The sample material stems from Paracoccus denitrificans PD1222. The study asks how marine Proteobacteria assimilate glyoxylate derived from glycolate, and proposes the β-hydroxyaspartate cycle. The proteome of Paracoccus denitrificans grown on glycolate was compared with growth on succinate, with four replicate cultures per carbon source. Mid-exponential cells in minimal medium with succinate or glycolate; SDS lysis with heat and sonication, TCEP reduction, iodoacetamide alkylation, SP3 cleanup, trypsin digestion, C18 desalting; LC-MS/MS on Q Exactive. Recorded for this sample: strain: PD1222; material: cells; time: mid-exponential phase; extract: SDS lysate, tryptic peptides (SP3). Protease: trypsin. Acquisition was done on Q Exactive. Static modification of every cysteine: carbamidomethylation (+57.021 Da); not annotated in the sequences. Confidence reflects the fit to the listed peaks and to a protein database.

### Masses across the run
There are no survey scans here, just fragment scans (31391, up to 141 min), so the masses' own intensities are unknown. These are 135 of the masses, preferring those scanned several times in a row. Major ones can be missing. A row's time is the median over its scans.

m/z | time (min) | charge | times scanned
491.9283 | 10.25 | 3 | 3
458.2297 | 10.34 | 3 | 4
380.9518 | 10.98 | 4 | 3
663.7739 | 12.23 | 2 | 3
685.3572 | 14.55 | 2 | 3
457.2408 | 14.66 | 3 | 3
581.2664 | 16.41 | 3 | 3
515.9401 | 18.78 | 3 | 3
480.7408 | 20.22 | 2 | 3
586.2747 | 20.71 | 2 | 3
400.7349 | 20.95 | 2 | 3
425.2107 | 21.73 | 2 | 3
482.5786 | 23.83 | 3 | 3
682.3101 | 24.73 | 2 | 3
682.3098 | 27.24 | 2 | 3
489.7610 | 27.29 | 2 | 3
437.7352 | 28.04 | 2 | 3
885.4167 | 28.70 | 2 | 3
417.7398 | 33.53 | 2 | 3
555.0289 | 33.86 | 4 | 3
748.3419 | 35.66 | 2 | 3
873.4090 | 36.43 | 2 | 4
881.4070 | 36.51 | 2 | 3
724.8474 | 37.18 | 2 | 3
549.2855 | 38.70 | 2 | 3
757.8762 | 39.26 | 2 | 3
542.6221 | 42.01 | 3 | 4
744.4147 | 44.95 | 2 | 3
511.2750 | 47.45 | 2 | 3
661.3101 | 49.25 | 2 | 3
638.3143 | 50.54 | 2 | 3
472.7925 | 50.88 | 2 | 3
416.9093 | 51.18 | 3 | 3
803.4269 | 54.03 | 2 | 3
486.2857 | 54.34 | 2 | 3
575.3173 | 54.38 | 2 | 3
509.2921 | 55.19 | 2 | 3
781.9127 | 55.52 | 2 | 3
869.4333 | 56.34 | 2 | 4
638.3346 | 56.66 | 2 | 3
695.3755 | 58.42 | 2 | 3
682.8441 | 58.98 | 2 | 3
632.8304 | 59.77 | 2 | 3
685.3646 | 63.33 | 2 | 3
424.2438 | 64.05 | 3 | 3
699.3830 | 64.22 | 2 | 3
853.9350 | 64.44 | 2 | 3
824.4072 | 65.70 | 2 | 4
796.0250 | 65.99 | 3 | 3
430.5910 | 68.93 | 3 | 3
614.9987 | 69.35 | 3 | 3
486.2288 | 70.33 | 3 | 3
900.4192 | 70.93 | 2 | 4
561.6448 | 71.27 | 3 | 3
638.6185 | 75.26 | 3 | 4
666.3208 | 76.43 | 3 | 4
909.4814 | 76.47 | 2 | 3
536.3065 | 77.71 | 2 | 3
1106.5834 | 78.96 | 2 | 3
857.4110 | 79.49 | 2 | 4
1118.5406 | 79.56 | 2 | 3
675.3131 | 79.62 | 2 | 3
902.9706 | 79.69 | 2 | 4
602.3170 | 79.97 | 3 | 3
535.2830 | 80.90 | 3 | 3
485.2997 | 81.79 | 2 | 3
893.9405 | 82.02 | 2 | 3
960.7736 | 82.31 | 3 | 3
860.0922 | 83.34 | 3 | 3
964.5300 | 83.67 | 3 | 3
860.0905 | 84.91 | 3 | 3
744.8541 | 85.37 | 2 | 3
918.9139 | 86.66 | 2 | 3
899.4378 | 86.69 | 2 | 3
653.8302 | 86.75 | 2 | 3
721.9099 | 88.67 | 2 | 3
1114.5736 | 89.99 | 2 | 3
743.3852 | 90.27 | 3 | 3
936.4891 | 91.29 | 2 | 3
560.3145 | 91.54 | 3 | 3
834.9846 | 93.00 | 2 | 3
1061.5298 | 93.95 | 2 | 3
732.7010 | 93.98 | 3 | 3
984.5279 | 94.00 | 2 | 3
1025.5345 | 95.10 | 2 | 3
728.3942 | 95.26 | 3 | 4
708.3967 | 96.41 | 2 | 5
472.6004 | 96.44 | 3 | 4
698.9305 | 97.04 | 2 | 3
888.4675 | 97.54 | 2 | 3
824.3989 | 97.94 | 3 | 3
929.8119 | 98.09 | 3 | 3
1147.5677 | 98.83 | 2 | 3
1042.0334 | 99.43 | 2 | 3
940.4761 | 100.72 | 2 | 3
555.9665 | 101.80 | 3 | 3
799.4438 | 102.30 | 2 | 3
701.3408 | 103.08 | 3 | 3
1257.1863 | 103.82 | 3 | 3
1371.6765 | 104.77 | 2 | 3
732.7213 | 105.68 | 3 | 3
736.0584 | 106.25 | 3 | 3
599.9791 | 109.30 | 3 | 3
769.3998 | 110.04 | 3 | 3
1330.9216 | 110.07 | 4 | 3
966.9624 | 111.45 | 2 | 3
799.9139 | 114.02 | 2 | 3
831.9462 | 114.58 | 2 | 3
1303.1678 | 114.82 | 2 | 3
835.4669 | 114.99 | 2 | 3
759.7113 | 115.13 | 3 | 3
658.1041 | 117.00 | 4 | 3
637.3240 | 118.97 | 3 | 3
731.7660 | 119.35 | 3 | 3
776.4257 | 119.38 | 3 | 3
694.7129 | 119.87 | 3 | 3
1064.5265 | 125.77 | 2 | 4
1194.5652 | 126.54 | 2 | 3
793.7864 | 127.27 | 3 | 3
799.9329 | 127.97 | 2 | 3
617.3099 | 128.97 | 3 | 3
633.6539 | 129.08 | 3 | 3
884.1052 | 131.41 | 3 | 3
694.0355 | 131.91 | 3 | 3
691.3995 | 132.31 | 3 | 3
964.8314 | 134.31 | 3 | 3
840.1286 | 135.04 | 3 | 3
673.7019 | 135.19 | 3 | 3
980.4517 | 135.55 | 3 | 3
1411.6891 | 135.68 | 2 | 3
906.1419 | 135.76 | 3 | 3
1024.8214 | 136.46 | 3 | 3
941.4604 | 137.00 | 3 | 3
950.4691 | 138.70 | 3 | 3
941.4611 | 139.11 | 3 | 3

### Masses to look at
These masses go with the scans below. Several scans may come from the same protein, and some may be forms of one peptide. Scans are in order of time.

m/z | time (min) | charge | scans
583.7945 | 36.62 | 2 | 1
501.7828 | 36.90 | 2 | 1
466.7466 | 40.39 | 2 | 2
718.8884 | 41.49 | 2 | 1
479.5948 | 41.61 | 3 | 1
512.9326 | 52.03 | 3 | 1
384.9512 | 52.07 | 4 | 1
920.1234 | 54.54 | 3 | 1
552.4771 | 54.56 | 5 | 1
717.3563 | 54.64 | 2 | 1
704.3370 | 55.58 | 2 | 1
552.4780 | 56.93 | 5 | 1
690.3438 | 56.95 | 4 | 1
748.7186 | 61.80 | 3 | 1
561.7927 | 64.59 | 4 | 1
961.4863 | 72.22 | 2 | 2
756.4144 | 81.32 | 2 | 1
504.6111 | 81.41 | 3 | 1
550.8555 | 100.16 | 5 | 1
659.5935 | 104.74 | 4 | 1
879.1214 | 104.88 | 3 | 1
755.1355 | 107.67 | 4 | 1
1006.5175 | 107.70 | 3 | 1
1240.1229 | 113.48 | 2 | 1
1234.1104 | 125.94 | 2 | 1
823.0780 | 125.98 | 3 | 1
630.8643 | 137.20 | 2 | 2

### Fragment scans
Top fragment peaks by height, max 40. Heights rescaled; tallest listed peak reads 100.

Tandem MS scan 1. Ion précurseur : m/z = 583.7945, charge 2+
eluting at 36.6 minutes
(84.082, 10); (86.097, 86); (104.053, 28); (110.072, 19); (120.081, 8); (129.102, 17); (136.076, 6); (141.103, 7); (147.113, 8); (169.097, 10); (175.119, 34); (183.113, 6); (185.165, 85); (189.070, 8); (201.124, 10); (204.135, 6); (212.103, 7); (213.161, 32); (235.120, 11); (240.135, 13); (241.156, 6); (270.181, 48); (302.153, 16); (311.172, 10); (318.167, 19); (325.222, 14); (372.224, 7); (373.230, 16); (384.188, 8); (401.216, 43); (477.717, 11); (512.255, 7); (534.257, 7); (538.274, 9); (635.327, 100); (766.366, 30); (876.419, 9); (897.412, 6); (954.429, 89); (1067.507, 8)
ID: VLGMMPHPER (confidence 99%)
Matched peaks:
mz,ion
86.097,immonium L/I
104.053,immonium M
110.072,immonium H
175.119,y1
185.165,a2
189.070,internal GM
213.161,b2
235.120,internal PH
270.181,b3
302.153,internal LGM
318.167,y5 2+
373.230,a4
384.188,y3-NH3
401.216,b4
477.717,y8 2+
534.257,y9 2+
538.274,y4
635.327,y5
766.366,b7
897.412,y7
954.429,y8
1067.507,y9

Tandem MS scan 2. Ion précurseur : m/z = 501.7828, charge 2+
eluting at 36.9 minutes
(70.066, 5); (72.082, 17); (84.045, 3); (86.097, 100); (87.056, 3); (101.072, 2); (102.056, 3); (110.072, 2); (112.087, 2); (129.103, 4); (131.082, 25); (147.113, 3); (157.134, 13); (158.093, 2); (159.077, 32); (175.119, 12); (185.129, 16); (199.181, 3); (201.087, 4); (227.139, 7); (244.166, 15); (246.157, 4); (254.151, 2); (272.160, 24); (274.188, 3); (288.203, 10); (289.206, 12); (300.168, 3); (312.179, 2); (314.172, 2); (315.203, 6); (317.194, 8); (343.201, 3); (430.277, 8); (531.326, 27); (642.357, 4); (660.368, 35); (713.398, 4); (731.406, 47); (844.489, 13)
ID: SALAETIAAR (confidence 99%)
Matched peaks:
mz,ion
84.045,immonium E-H2O
86.097,immonium L/I
102.056,immonium E
112.087,immonium R-NH3
131.082,a2
157.134,internal AL-CO
158.093,y1-NH3
159.077,b2
175.119,y1
185.129,internal AL
201.087,internal AE
244.166,a3
246.157,y2
254.151,b3-H2O
272.160,b3
300.168,y3-NH3
314.172,internal LAE
315.203,a4
317.194,y3
343.201,b4
430.277,y4
531.326,y5
642.357,y6-H2O
660.368,y6
713.398,y7-H2O
731.406,y7
844.489,y8

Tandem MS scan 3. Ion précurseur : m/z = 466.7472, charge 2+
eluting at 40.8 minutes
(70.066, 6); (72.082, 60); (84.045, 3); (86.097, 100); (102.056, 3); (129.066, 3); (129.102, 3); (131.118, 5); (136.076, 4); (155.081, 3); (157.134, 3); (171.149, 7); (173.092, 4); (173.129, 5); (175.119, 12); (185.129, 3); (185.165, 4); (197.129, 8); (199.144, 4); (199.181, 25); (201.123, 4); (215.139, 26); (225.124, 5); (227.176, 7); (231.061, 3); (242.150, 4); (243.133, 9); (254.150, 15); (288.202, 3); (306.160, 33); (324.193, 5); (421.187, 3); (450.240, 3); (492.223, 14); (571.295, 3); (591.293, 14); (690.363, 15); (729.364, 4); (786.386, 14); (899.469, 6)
ID: EIVVADMR (confidence 99%)
Matched peaks:
mz,ion
72.082,immonium V
84.045,immonium E-H2O
86.097,immonium L/I
102.056,a1
171.149,internal VV-CO
175.119,y1
199.144,internal VV
215.139,a2
225.124,b2-H2O
243.133,b2
306.160,y2
324.193,b3-H2O
421.187,y3
492.223,y4
591.293,y5
690.363,y6

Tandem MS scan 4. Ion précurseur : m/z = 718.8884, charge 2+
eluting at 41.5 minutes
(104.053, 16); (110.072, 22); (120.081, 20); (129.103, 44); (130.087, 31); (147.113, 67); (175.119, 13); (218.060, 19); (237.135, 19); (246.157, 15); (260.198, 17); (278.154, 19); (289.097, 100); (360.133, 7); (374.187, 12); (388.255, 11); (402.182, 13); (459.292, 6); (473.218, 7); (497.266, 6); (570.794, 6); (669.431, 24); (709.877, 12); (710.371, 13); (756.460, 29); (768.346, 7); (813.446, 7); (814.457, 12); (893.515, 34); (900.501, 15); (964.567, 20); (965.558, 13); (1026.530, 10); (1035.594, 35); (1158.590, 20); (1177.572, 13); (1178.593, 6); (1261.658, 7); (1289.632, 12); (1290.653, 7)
ID: CGAIAAHSPIAGAIK (confidence 99%)
Matched peaks:
mz,ion
110.072,immonium H
129.103,y1-H2O
130.087,y1-NH3
147.113,y1
218.060,b2
260.198,y2
289.097,b3
374.187,a4
388.255,y4
402.182,b4
459.292,y5
473.218,b5
669.431,y7
709.877,precursor-H2O 2+
710.371,precursor-NH3 2+
756.460,y8
768.346,b8
893.515,y9
964.567,y10
1035.594,y11
1177.572,b13
1290.653,b14

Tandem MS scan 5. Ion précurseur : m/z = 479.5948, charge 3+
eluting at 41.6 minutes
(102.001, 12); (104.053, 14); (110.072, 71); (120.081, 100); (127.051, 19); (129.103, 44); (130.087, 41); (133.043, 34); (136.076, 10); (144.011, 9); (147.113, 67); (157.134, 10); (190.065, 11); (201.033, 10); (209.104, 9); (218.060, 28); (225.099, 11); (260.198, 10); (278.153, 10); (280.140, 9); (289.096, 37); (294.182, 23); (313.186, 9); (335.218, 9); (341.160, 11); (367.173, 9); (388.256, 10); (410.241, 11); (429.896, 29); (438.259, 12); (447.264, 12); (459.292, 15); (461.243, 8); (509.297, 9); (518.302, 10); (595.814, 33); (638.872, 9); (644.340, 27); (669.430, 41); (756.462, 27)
Same neutral mass as scan 4, in a different charge state and at about the same time. Shared peaks include that scan's b2, b3, y1, y2, y4, y5, y7 and y8.
ID: CGAIAAHSPIAGAIK (confidence 99%)
Matched peaks:
mz,ion
110.072,immonium H
129.103,y1-H2O
130.087,y1-NH3
133.043,a1
147.113,y1
190.065,a2
209.104,internal AH
218.060,b2
225.099,internal HS
260.198,y2
280.140,internal AAH
289.096,b3
313.186,internal GAIA
335.218,y7 2+
341.160,b7 2+
367.173,internal AAHS
388.256,y4
410.241,internal PIAGA
438.259,y9-H2O 2+
447.264,y9 2+
459.292,y5
509.297,y11-H2O 2+
518.302,y11 2+
638.872,y14 2+
669.430,y7
756.462,y8

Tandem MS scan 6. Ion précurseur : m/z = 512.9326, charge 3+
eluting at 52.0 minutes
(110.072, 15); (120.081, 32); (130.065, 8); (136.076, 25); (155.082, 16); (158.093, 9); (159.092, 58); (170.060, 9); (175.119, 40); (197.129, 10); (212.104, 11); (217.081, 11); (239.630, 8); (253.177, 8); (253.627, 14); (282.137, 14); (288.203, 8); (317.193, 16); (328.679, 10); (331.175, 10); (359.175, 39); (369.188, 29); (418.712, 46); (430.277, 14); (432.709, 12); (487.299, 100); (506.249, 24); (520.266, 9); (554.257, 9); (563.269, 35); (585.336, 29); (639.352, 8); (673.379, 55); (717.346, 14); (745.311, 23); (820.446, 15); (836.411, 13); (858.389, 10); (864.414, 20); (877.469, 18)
ID: RPDHGPGFWGLAAR (confidence 99%)
Matched peaks:
mz,ion
110.072,immonium H
120.081,immonium F
155.082,internal GP
158.093,y1-NH3
159.092,immonium W
175.119,y1
212.104,internal GPG
253.627,b4 2+
282.137,b5 2+
317.193,y3
328.679,y6-NH3 2+
359.175,b7 2+
369.188,b3
430.277,y4
432.709,b8 2+
487.299,y5
506.249,b4
554.257,b10 2+
563.269,b5
673.379,y6
717.346,b7
820.446,y7
836.411,a8
864.414,b8
877.469,y8

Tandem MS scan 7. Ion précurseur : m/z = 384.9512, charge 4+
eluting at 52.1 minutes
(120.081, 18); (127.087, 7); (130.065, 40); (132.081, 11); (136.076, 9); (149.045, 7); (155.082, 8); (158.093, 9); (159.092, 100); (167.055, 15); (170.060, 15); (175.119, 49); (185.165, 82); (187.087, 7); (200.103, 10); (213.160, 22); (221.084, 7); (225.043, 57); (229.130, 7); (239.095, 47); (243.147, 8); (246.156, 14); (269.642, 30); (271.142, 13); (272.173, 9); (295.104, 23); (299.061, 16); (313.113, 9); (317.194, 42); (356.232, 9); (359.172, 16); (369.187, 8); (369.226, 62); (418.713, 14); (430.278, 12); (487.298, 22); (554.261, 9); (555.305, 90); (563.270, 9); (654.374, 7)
Same neutral mass as scan 6, in a different charge state and at about the same time. Shared peaks include scan 6's b3, b5, b7 2+, b10 2+, y1, y3, y4 and y5.
ID: RPDHGPGFWGLAAR (confidence 99%)
Matched peaks:
mz,ion
120.081,immonium F
158.093,y1-NH3
159.092,immonium W
175.119,y1
229.130,y2-NH3
246.156,y2
317.194,y3
359.172,b7 2+
369.187,b3
430.278,y4
487.298,y5
554.261,b10 2+
563.270,b5

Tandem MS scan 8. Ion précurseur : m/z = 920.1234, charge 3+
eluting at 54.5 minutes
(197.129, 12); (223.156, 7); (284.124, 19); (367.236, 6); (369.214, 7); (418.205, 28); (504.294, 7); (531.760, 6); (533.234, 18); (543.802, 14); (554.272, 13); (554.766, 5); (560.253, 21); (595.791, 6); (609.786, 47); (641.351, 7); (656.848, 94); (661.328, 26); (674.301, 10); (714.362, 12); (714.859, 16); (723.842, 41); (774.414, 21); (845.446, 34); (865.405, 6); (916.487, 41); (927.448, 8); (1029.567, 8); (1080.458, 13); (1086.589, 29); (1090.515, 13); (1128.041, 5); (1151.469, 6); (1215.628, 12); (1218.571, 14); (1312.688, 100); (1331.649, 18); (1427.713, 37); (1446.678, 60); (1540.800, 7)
ID: VPVAHHDGNYQIDPEGLAALKDQDR (confidence 99%)
Matched peaks:
mz,ion
197.129,b2
284.124,internal PEG
367.236,b4
418.205,y3
504.294,b5
533.234,y4
543.802,y10 2+
609.786,b11 2+
641.351,b6
656.848,y12 2+
661.328,y5
714.362,y13 2+
714.859,y13 2+ iso1
723.842,b13 2+
774.414,y6
845.446,y7
865.405,b16 2+
916.487,y8
927.448,b9
1029.567,y9
1086.589,y10
1090.515,b10
1128.041,y20 2+
1215.628,y11
1218.571,b11
1312.688,y12
1331.649,b12
1427.713,y13
1446.678,b13
1540.800,y14

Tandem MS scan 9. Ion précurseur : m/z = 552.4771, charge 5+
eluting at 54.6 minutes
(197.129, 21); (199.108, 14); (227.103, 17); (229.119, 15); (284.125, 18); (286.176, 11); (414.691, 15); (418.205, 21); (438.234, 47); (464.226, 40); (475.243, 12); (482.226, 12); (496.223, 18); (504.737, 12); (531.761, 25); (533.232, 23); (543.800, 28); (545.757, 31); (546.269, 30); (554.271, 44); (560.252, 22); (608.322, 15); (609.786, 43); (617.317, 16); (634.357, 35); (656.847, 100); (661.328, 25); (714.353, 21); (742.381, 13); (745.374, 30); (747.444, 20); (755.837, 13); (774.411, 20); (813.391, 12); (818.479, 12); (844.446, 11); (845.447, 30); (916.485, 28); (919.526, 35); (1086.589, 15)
Same neutral mass as scan 8, at another charge and at about the same time. Recurring here: scan 8's y4, y5, y6, y7, y8, y10, y10 2+ and y12 2+.
ID: VPVAHHDGNYQIDPEGLAALKDQDR (confidence 99%)
Matched peaks:
mz,ion
197.129,b2
199.108,internal PE-CO
227.103,internal PE
229.119,internal ID
284.125,internal PEG
418.205,y3
438.234,y12 3+
464.226,b9 2+
533.232,y4
543.800,y10 2+
545.757,b10 2+
608.322,y11 2+
609.786,b11 2+
656.847,y12 2+
661.328,y5
774.411,y6
845.447,y7
916.485,y8
1086.589,y10
Probably co-isolated: FLHDNSVVGAAAWNR, charge 3, m/z 552.95; its peaks: y3 475.243, y5 617.317, y7 745.374, b7 813.391, y8 844.446

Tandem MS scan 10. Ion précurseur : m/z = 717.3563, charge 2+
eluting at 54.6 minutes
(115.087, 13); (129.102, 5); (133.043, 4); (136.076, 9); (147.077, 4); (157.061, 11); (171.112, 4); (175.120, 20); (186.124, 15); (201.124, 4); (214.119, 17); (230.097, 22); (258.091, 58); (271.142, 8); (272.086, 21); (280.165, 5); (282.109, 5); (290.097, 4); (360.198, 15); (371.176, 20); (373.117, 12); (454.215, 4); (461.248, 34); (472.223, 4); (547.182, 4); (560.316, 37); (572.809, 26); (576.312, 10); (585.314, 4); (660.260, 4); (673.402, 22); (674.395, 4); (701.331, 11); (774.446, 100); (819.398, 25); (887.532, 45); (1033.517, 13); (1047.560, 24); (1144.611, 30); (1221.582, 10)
ID: SSDPCITLVTGGAR (confidence 99%)
Matched peaks:
mz,ion
133.043,immonium C(cam)
147.077,a2
157.061,b2-H2O
175.120,y1
201.124,internal VT
230.097,internal PC-CO
258.091,internal PC
272.086,b3-H2O
290.097,b3
360.198,y4
371.176,internal PCI
373.117,internal DPC
461.248,y5
472.223,internal PCIT
547.182,b5
560.316,y6
572.809,y11 2+
660.260,b6
673.402,y7
774.446,y8
887.532,y9
1047.560,y10
1144.611,y11

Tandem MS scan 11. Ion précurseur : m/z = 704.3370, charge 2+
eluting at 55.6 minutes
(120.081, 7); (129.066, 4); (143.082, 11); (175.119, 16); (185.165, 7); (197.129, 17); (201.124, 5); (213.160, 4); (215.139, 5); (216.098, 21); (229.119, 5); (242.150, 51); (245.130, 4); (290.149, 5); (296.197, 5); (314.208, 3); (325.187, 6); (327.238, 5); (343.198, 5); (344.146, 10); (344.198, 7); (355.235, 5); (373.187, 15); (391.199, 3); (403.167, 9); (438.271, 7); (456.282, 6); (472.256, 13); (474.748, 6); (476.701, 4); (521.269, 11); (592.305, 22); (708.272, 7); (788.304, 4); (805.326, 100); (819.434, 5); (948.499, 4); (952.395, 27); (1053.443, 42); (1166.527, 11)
ID: AAVITFPGSNCDR (confidence 99%)
Matched peaks:
mz,ion
120.081,immonium F
143.082,b2
175.119,y1
185.165,internal VI-CO
197.129,internal IT-H2O
213.160,internal VI
215.139,internal IT
242.150,b3
245.130,internal FP
290.149,y2
296.197,internal VIT-H2O
314.208,internal VIT
327.238,a4
355.235,b4
403.167,y7 2+
438.271,b5-H2O
456.282,b5
476.701,y8 2+
708.272,y6
788.304,y7-NH3
805.326,y7
952.395,y8
1053.443,y9
1166.527,y10

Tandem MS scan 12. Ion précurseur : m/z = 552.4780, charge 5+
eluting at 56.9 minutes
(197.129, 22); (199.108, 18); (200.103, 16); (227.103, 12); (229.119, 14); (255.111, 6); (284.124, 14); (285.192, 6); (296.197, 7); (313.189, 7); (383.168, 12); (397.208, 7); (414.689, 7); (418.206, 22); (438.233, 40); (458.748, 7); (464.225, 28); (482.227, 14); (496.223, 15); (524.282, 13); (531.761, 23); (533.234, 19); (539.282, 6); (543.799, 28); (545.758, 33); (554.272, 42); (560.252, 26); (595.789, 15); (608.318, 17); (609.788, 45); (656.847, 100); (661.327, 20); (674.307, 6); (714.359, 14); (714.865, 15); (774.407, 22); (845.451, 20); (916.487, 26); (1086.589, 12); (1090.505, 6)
The same precursor as scan 9, but 2 min later. Recurring here: scan 9's y6, y7, y8, y10, y10 2+, y11 2+, y12 2+ and y12 3+.
ID: VPVAHHDGNYQIDPEGLAALKDQDR (confidence 99%)
Matched peaks:
mz,ion
197.129,b2
199.108,internal PE-CO
227.103,internal PE
229.119,internal ID
284.124,internal PEG
296.197,b3
313.189,internal GLAA
397.208,internal PEGL
418.206,y3
438.233,y12 3+
458.748,y8 2+
464.225,b9 2+
533.234,y4
539.282,internal PEGLAA
543.799,y10 2+
545.758,b10 2+
608.318,y11 2+
609.788,b11 2+
656.847,y12 2+
661.327,y5
714.359,y13 2+
714.865,y13 2+ iso1
774.407,y6
845.451,y7
916.487,y8
1086.589,y10
1090.505,b10

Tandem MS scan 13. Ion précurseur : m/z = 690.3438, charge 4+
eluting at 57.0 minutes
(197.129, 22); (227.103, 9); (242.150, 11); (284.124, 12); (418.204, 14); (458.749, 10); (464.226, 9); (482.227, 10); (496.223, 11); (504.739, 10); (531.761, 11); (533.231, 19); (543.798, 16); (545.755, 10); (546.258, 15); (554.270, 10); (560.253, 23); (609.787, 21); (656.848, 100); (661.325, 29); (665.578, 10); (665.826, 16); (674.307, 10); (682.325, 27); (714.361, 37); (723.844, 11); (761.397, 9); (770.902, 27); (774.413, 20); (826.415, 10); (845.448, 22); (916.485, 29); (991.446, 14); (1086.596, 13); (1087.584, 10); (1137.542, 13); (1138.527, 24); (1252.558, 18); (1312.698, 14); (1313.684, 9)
The same neutral mass as scan 8, at another charge, but 2 min later. Recurring here: scan 8's y6, y7, y8, y10, y10 2+, y12, y12 2+ and y13 2+.
ID: VPVAHHDGNYQIDPEGLAALKDQDR (confidence 99%)
Matched peaks:
mz,ion
197.129,b2
227.103,internal PE
242.150,internal QI
284.124,internal PEG
418.204,y3
458.749,y8 2+
464.226,b9 2+
533.231,y4
543.798,y10 2+
545.755,b10 2+
609.787,b11 2+
656.848,y12 2+
661.325,y5
665.578,y24 4+
665.826,y24 4+ iso1
714.361,y13 2+
723.844,b13 2+
770.902,y14 2+
774.413,y6
826.415,y15-NH3 2+
845.448,y7
916.485,y8
1086.596,y10
1312.698,y12

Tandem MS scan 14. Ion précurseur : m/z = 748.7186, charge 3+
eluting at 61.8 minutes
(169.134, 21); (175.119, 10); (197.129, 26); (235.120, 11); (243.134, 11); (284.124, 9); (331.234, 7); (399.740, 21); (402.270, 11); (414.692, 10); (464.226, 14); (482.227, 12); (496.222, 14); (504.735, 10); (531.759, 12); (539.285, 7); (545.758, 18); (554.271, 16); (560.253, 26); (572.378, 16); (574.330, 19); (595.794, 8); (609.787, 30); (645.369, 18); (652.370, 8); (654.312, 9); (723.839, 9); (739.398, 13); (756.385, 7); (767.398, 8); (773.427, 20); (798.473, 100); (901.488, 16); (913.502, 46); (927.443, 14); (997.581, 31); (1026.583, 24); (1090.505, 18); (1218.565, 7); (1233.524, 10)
Relative to scan 13, the neutral mass is about 514.21 Da lighter. The peaks in common include that scan's b2, b9 2+, b10 2+, b11 2+ and b13 2+. Moved by the same mass, divided by the ion's charge: that scan's y7 to 331.234 (y3 here), y8 to 402.270 (y4 here), y10 to 572.378 (y6 here), y12 to 798.473 (y8 here), y12 2+ to 399.740 (y8 2+ here).
ID: VPVAHHDGNYQIDPEGLAALK (confidence 99%)
Matched peaks:
mz,ion
169.134,a2
197.129,b2
284.124,internal PEG
331.234,y3
399.740,y8 2+
402.270,y4
464.226,b9 2+
539.285,internal PEGLAA
545.758,b10 2+
572.378,y6
609.787,b11 2+
723.839,b13 2+
756.385,b7
798.473,y8
913.502,y9
927.443,b9
1026.583,y10
1090.505,b10
1218.565,b11
Probably co-isolated: YGEEGVSNGPAGDIQQASQLAR, charge 3, m/z 749.69; its peaks: y1 175.119, y5 574.330, y6 645.369, y7 773.427, y8 901.488

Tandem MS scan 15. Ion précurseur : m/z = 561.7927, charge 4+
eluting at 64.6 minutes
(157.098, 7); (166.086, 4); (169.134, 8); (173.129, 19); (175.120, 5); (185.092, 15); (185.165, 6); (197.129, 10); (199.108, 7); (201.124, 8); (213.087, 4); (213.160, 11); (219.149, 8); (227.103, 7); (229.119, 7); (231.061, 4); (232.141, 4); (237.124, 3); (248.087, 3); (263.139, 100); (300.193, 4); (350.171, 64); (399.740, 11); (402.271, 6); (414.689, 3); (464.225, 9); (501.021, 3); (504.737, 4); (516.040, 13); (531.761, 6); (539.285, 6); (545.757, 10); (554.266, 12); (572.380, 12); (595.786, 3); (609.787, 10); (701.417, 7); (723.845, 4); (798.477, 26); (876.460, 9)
The same neutral mass as scan 14, at another charge, but 3 min later. Recurring here: that scan's b9 2+, b10 2+, b11 2+, b13 2+, y4, y6, y8 and y8 2+.
ID: VPVAHHDGNYQIDPEGLAALK (confidence 90%)
Matched peaks:
mz,ion
169.134,a2
197.129,b2
399.740,y8 2+
402.271,y4
464.225,b9 2+
539.285,internal PEGLAA
545.757,b10 2+
572.380,y6
609.787,b11 2+
701.417,y7
723.845,b13 2+
798.477,y8

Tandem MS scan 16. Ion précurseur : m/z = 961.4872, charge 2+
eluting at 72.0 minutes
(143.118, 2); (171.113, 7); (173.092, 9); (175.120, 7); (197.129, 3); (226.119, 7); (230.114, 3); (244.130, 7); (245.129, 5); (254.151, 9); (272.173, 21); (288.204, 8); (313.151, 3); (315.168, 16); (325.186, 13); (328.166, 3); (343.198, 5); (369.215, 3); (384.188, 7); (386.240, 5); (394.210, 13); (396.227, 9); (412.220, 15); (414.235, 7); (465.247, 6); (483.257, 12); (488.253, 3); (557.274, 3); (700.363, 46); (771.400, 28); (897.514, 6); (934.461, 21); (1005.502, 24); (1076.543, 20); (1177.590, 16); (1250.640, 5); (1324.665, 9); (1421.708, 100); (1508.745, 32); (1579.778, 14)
ID: VATAASPFTAAYAPGEEIR (confidence 99%)
Matched peaks:
mz,ion
143.118,a2
171.113,b2
173.092,internal AT
175.120,y1
226.119,internal APG
230.114,internal AAS
244.130,internal ATA
245.129,internal PF
254.151,b3-H2O
288.204,y2
315.168,internal ATAA
325.186,b4-H2O
343.198,b4
386.240,a5
396.227,b5-H2O
414.235,b5
483.257,b6-H2O
488.253,internal PFTAA
700.363,y6
771.400,y7
934.461,y8
1005.502,y9
1076.543,y10
1177.590,y11
1324.665,y12
1421.708,y13
1508.745,y14
1579.778,y15

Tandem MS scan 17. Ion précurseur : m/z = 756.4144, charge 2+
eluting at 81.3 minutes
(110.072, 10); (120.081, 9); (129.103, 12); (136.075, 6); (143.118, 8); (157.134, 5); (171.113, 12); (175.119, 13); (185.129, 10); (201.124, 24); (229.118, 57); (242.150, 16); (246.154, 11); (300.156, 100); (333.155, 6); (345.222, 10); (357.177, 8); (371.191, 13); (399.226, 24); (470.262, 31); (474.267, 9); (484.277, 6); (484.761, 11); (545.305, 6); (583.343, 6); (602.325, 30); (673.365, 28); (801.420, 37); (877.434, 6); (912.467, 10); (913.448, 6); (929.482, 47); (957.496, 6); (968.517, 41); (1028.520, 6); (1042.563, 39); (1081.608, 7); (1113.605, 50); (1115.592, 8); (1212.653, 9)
ID: DLAVALQQAGAEVAR (confidence 99%)
Matched peaks:
mz,ion
143.118,internal AV-CO
157.134,internal LA-CO
171.113,internal AV
175.119,y1
185.129,internal LA
201.124,a2
229.118,b2
242.150,internal LQ
246.154,y2
300.156,b3
345.222,y3
357.177,internal GAEV
371.191,internal AEVA
399.226,b4
470.262,b5
474.267,y4
545.305,y5
583.343,b6
602.325,y6
673.365,y7
801.420,y8
929.482,y9
1042.563,y10
1113.605,y11

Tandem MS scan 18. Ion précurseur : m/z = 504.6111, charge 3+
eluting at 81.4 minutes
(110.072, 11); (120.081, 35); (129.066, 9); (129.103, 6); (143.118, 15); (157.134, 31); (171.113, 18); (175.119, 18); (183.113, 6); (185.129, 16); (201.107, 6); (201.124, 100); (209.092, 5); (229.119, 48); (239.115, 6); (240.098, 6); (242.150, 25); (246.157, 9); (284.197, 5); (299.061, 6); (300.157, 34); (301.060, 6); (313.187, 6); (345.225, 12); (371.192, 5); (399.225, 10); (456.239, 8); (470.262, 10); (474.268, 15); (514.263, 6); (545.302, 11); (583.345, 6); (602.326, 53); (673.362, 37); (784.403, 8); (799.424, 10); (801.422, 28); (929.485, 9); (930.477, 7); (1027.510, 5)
Same neutral mass as scan 17, at another charge and at about the same time. The peaks in common include scan 17's y2, y3, y4, y5, y6, y7, y8 and y9.
ID: DLAVALQQAGAEVAR (confidence 99%)
Matched peaks:
mz,ion
129.066,internal AG
143.118,internal AV-CO
157.134,internal LA-CO
171.113,internal AV
175.119,y1
185.129,internal LA
201.124,a2
229.119,b2
242.150,internal LQ
246.157,y2
284.197,internal LAV
300.157,b3
313.187,internal ALQ
345.225,y3
371.192,internal AEVA
399.225,b4
456.239,y9-H2O 2+
470.262,b5
474.268,y4
545.302,y5
583.345,b6
602.326,y6
673.362,y7
784.403,y8-NH3
801.422,y8
929.485,y9

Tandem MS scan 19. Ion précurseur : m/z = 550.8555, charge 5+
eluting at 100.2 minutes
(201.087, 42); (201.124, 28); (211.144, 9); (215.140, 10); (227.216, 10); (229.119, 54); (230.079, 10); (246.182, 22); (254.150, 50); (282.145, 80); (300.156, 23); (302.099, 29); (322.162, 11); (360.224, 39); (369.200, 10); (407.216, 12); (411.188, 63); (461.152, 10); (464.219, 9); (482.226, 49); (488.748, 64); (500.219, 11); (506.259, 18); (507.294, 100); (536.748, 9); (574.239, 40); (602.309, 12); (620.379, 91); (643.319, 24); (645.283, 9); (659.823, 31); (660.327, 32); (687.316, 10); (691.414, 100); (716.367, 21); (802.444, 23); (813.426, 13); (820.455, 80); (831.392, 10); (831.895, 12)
ID: LSDEEIAEMADDIDNLYGLHHGHR (confidence 99%)
Matched peaks:
mz,ion
201.124,b2
302.099,internal ADD
322.162,y5 2+
369.200,y3
407.216,y7 2+
461.152,internal SDEE
488.748,y8 2+
506.259,y4
574.239,b5
602.309,y10 2+
643.319,y5
659.823,y11 2+
660.327,y11 2+ iso1
687.316,b6
716.367,y12 2+
813.426,y7
831.392,y14 2+
831.895,y14 2+ iso1

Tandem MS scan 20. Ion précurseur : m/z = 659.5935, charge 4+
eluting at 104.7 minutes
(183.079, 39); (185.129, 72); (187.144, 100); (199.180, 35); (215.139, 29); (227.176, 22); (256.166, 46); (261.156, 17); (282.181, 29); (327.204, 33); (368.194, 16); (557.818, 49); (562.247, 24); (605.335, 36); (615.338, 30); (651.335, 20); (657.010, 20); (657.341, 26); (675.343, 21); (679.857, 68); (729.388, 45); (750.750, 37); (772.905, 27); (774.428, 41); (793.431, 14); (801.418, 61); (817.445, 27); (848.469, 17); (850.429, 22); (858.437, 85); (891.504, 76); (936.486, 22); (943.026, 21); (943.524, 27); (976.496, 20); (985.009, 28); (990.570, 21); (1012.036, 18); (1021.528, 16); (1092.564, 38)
ID: IAFTYAPGVNGSVEDIAGVLSENRR (confidence 90%)
Matched peaks:
mz,ion
185.129,b2
368.194,internal PGVN
557.818,y10 2+
615.338,y11 2+
657.010,y19 3+
657.341,y19 3+ iso1
679.857,y12 2+
729.388,y13 2+
772.905,y14 2+
774.428,y6
801.418,y15 2+
858.437,y16 2+
936.486,y18 2+
976.496,y19-NH3 2+
985.009,y19 2+

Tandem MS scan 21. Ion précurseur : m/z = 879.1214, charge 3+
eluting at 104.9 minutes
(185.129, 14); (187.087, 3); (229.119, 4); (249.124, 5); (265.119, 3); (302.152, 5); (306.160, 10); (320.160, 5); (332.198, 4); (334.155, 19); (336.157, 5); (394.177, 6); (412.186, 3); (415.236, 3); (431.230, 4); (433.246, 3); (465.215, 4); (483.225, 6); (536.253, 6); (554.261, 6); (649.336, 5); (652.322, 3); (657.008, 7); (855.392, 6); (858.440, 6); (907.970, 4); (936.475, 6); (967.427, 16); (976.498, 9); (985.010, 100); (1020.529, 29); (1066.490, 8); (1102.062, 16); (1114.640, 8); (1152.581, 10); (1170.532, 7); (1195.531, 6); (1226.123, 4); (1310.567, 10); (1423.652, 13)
Same neutral mass as scan 20, at another charge and at about the same time. The peaks in common include that scan's b2, y16 2+, y18 2+ and y19 2+.
ID: IAFTYAPGVNGSVEDIAGVLSENRR (confidence 90%)
Matched peaks:
mz,ion
185.129,b2
229.119,internal VE
249.124,internal FT
265.119,internal TY
302.152,internal AFT-H2O
320.160,internal AFT
332.198,b3
336.157,internal TYA
394.177,internal FTY-H2O
412.186,internal FTY
415.236,b4-H2O
433.246,b4
483.225,internal AFTY
649.336,b6-H2O
858.440,y16 2+
907.970,y17 2+
936.475,y18 2+
976.498,y19-NH3 2+
985.010,y19 2+
1020.529,y20 2+
1102.062,y21 2+
1114.640,y10
1152.581,y22 2+
1226.123,y23 2+

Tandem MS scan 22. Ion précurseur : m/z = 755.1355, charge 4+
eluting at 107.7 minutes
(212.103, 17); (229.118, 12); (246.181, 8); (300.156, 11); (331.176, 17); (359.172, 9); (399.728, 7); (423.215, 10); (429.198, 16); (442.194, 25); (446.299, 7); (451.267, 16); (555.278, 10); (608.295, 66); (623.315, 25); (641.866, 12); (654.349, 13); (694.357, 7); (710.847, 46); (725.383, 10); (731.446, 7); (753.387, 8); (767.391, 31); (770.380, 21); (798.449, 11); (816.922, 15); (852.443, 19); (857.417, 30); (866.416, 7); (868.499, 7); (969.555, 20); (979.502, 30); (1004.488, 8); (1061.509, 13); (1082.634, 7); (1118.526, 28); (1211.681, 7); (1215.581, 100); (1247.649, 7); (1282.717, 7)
ID: VWHKDEALPAGTDLVAVPGGFSFGDYLR (confidence 99%)
Matched peaks:
mz,ion
212.103,internal PGG
229.118,internal DL
359.172,internal PGGF
423.215,b3
429.198,internal DEAL
442.194,internal PAGTD
451.267,y3
555.278,internal PAGTDL
608.295,y11 2+
623.315,y5
710.847,b13 2+
767.391,b14 2+
770.380,y6
816.922,b15 2+
852.443,b16 2+
857.417,y7
866.416,b7
979.502,b8
1004.488,y8
1061.509,y9
1118.526,y10
1215.581,y11

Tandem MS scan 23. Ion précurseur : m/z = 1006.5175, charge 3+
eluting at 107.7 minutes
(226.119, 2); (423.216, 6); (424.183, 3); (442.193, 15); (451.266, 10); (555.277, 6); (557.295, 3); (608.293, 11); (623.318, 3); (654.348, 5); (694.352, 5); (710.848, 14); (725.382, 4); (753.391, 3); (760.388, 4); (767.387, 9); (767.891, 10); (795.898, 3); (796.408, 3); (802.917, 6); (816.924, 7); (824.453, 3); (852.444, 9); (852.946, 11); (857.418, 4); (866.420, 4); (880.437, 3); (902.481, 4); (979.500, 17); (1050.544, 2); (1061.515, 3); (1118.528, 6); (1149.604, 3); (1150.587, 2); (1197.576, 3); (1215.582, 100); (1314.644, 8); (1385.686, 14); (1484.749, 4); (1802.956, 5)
The same neutral mass as scan 22, in a different charge state and at about the same time. Shared peaks include that scan's b16 2+, y3, y5, y7, y9, y10, y11 and y11 2+.
ID: VWHKDEALPAGTDLVAVPGGFSFGDYLR (confidence 90%)
Matched peaks:
mz,ion
226.119,internal PAG
423.216,b3
442.193,internal PAGTD
451.266,y3
555.277,internal PAGTDL
608.293,y11 2+
623.318,y5
710.848,b13 2+
767.387,b14 2+
767.891,b14 2+ iso1
816.924,b15 2+
852.444,b16 2+
852.946,b16 2+ iso1
857.418,y7
866.420,b7
979.500,b8
1061.515,y9
1118.528,y10
1197.576,y11-H2O
1215.582,y11
1314.644,y12
1385.686,y13
1484.749,y14
1802.956,b17

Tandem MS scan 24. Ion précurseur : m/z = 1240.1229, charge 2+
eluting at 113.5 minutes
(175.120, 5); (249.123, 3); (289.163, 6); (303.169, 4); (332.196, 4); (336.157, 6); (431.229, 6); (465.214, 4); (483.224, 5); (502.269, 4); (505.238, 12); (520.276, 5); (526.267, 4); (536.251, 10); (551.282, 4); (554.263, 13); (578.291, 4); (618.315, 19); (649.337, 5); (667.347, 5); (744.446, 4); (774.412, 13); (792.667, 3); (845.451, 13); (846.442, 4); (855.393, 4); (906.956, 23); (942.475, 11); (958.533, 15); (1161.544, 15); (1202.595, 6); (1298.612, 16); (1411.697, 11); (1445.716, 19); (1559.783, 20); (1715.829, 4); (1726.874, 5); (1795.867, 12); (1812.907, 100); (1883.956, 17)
Relative to scan 21, the neutral mass is about 156.11 Da lighter. Recurring here: scan 21's b3. Shifted by that mass, divided by the ion's charge: that scan's y10 to 958.533 (y9 here), y19 2+ to 906.956 (y18 2+ here), y20 2+ to 942.475 (y19 2+ here).
ID: IAFTYAPGVNGSVEDIAGVLSENR (confidence 99%)
Matched peaks:
mz,ion
175.120,y1
249.123,internal FT
289.163,y2
332.196,b3
336.157,internal TYA
483.224,internal AFTY
505.238,y4
578.291,b5-H2O
618.315,y5
649.337,b6-H2O
667.347,b6
774.412,y7
845.451,y8
906.956,y18 2+
942.475,y19 2+
958.533,y9
1161.544,b12-NH3
1202.595,y11
1445.716,y14
1559.783,y15
1715.829,y17
1795.867,y18-NH3
1812.907,y18
1883.956,y19

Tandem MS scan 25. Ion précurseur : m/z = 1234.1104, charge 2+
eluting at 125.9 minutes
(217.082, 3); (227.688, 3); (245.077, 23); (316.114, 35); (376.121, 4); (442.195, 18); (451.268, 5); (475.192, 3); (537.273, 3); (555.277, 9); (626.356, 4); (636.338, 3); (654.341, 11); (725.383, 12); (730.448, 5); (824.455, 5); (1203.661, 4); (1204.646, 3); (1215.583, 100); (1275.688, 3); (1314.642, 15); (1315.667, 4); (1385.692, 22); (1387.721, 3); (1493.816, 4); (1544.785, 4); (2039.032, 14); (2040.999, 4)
Relative to scan 22, this peptide measures about 550.31 Da lighter. The peaks in common include scan 22's y3 and y11. Moved by the same mass: scan 22's b7 to 316.114 (b3 here).
ID: DEALPAGTDLVAVPGGFSFGDYLR (confidence 90%)
Matched peaks:
mz,ion
217.082,a2
245.077,b2
316.114,b3
442.195,internal PAGTD
451.268,y3
555.277,internal PAGTDL
1215.583,y11
1314.642,y12
1385.692,y13
2039.032,y20

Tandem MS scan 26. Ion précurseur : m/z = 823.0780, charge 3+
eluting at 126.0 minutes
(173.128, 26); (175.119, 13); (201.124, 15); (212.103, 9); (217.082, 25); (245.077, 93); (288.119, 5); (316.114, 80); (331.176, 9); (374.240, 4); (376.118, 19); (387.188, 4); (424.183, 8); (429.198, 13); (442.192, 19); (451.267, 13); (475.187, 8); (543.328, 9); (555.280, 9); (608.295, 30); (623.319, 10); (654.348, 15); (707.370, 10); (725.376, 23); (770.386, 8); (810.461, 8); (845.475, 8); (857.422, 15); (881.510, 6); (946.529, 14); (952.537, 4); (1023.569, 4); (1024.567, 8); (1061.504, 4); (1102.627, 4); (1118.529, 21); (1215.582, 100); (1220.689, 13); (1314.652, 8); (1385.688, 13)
The same neutral mass as scan 25, at another charge and at about the same time. Shared peaks include scan 25's b2, b3, y3, y11, y12 and y13.
ID: DEALPAGTDLVAVPGGFSFGDYLR (confidence 99%)
Matched peaks:
mz,ion
175.119,y1
212.103,internal PGG
217.082,a2
245.077,b2
288.119,a3
316.114,b3
387.188,internal GTDL
429.198,b4
442.192,internal PAGTD
451.267,y3
555.280,internal PAGTDL
608.295,y11 2+
623.319,y5
770.386,y6
857.422,y7
1061.504,y9
1118.529,y10
1215.582,y11
1314.652,y12
1385.688,y13

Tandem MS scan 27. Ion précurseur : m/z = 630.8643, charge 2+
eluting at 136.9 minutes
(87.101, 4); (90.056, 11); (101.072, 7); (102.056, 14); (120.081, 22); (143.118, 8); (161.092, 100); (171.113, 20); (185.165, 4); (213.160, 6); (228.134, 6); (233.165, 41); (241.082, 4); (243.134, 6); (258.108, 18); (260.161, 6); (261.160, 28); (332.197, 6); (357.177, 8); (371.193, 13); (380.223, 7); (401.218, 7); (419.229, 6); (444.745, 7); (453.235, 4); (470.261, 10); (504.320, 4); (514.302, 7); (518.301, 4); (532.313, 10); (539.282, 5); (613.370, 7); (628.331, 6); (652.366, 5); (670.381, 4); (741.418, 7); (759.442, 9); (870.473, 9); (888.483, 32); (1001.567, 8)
ID: LFASLVQELVAA (confidence 99%)
Matched peaks:
mz,ion
90.056,y1
101.072,immonium Q
102.056,immonium E
120.081,immonium F
143.118,internal VA-CO
161.092,y2
171.113,internal VA
185.165,internal LV-CO
213.160,internal LV
228.134,internal VQ
233.165,a2
243.134,internal EL
258.108,internal QE
260.161,y3
261.160,b2
332.197,b3
357.177,internal VQE
371.193,internal QEL
401.218,b4-H2O
419.229,b4
470.261,internal LVQE
504.320,a5
514.302,b5-H2O
532.313,b5
613.370,b6-H2O
759.442,b7
870.473,b8-H2O
888.483,b8
1001.567,b9

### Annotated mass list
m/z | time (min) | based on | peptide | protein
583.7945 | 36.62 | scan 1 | VLGMMPHPER | purQ
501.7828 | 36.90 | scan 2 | SALAETIAAR | Bifunctional adenosylcobalamin biosynthesis protein (A1B2C4)
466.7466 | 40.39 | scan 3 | EIVVADMR | Uncharacterized protein (A1AYX1)
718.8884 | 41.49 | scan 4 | CGAIAAHSPIAGAIK | purQ
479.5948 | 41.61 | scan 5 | CGAIAAHSPIAGAIK | purQ
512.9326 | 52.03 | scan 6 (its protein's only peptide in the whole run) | RPDHGPGFWGLAAR | Cytochrome B561 (A1B556) (rests on one peptide)
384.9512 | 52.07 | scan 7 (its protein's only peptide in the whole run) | RPDHGPGFWGLAAR | Cytochrome B561 (A1B556) (rests on one peptide)
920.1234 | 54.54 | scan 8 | VPVAHHDGNYQIDPEGLAALKDQDR | purQ
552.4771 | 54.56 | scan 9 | VPVAHHDGNYQIDPEGLAALKDQDR | purQ
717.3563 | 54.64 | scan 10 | SSDPCITLVTGGAR | Bifunctional adenosylcobalamin biosynthesis protein (A1B2C4)
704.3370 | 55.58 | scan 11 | AAVITFPGSNCDR | purQ
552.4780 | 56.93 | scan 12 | VPVAHHDGNYQIDPEGLAALKDQDR | purQ
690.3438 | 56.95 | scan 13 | VPVAHHDGNYQIDPEGLAALKDQDR | purQ
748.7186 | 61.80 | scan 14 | VPVAHHDGNYQIDPEGLAALK | purQ
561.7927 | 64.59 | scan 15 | VPVAHHDGNYQIDPEGLAALK | purQ
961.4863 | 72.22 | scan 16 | VATAASPFTAAYAPGEEIR | purQ
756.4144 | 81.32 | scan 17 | DLAVALQQAGAEVAR | purQ
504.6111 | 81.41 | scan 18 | DLAVALQQAGAEVAR | purQ
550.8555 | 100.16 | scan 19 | LSDEEIAEMADDIDNLYGLHHGHR | Uncharacterized protein (A1AYX1)
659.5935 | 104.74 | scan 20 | IAFTYAPGVNGSVEDIAGVLSENRR | purQ
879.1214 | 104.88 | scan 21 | IAFTYAPGVNGSVEDIAGVLSENRR | purQ
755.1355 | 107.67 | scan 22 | VWHKDEALPAGTDLVAVPGGFSFGDYLR | purQ
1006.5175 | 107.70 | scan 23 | VWHKDEALPAGTDLVAVPGGFSFGDYLR | purQ
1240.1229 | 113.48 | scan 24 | IAFTYAPGVNGSVEDIAGVLSENR | purQ
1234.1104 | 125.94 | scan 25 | DEALPAGTDLVAVPGGFSFGDYLR | purQ
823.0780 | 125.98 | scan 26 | DEALPAGTDLVAVPGGFSFGDYLR | purQ
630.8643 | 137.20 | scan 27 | LFASLVQELVAA | purQ

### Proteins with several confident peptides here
- Scans 1, 4, 5, 8, 9, 11, 12, 13, 14, 15, 16, 17, 18, 20, 21, 22, 23, 24, 25, 26 and 27: 12 peptides of Phosphoribosylformylglycinamidine synthase subunit PurQ (purQ, A1B6A2). These scans cover residues 3-73, 119-197 and 211-222 of its 222 residues.
- Scans 2 and 10: 2 peptides of Bifunctional adenosylcobalamin biosynthesis protein (Pden_1568, A1B2C4). These scans cover residues 2-15 and 19-28 of its 177 residues.
- Scans 3 and 19: 2 peptides of Uncharacterized protein (Pden_0351, A1AYX1). These scans cover residues 5-28 and 54-61 of its 109 residues.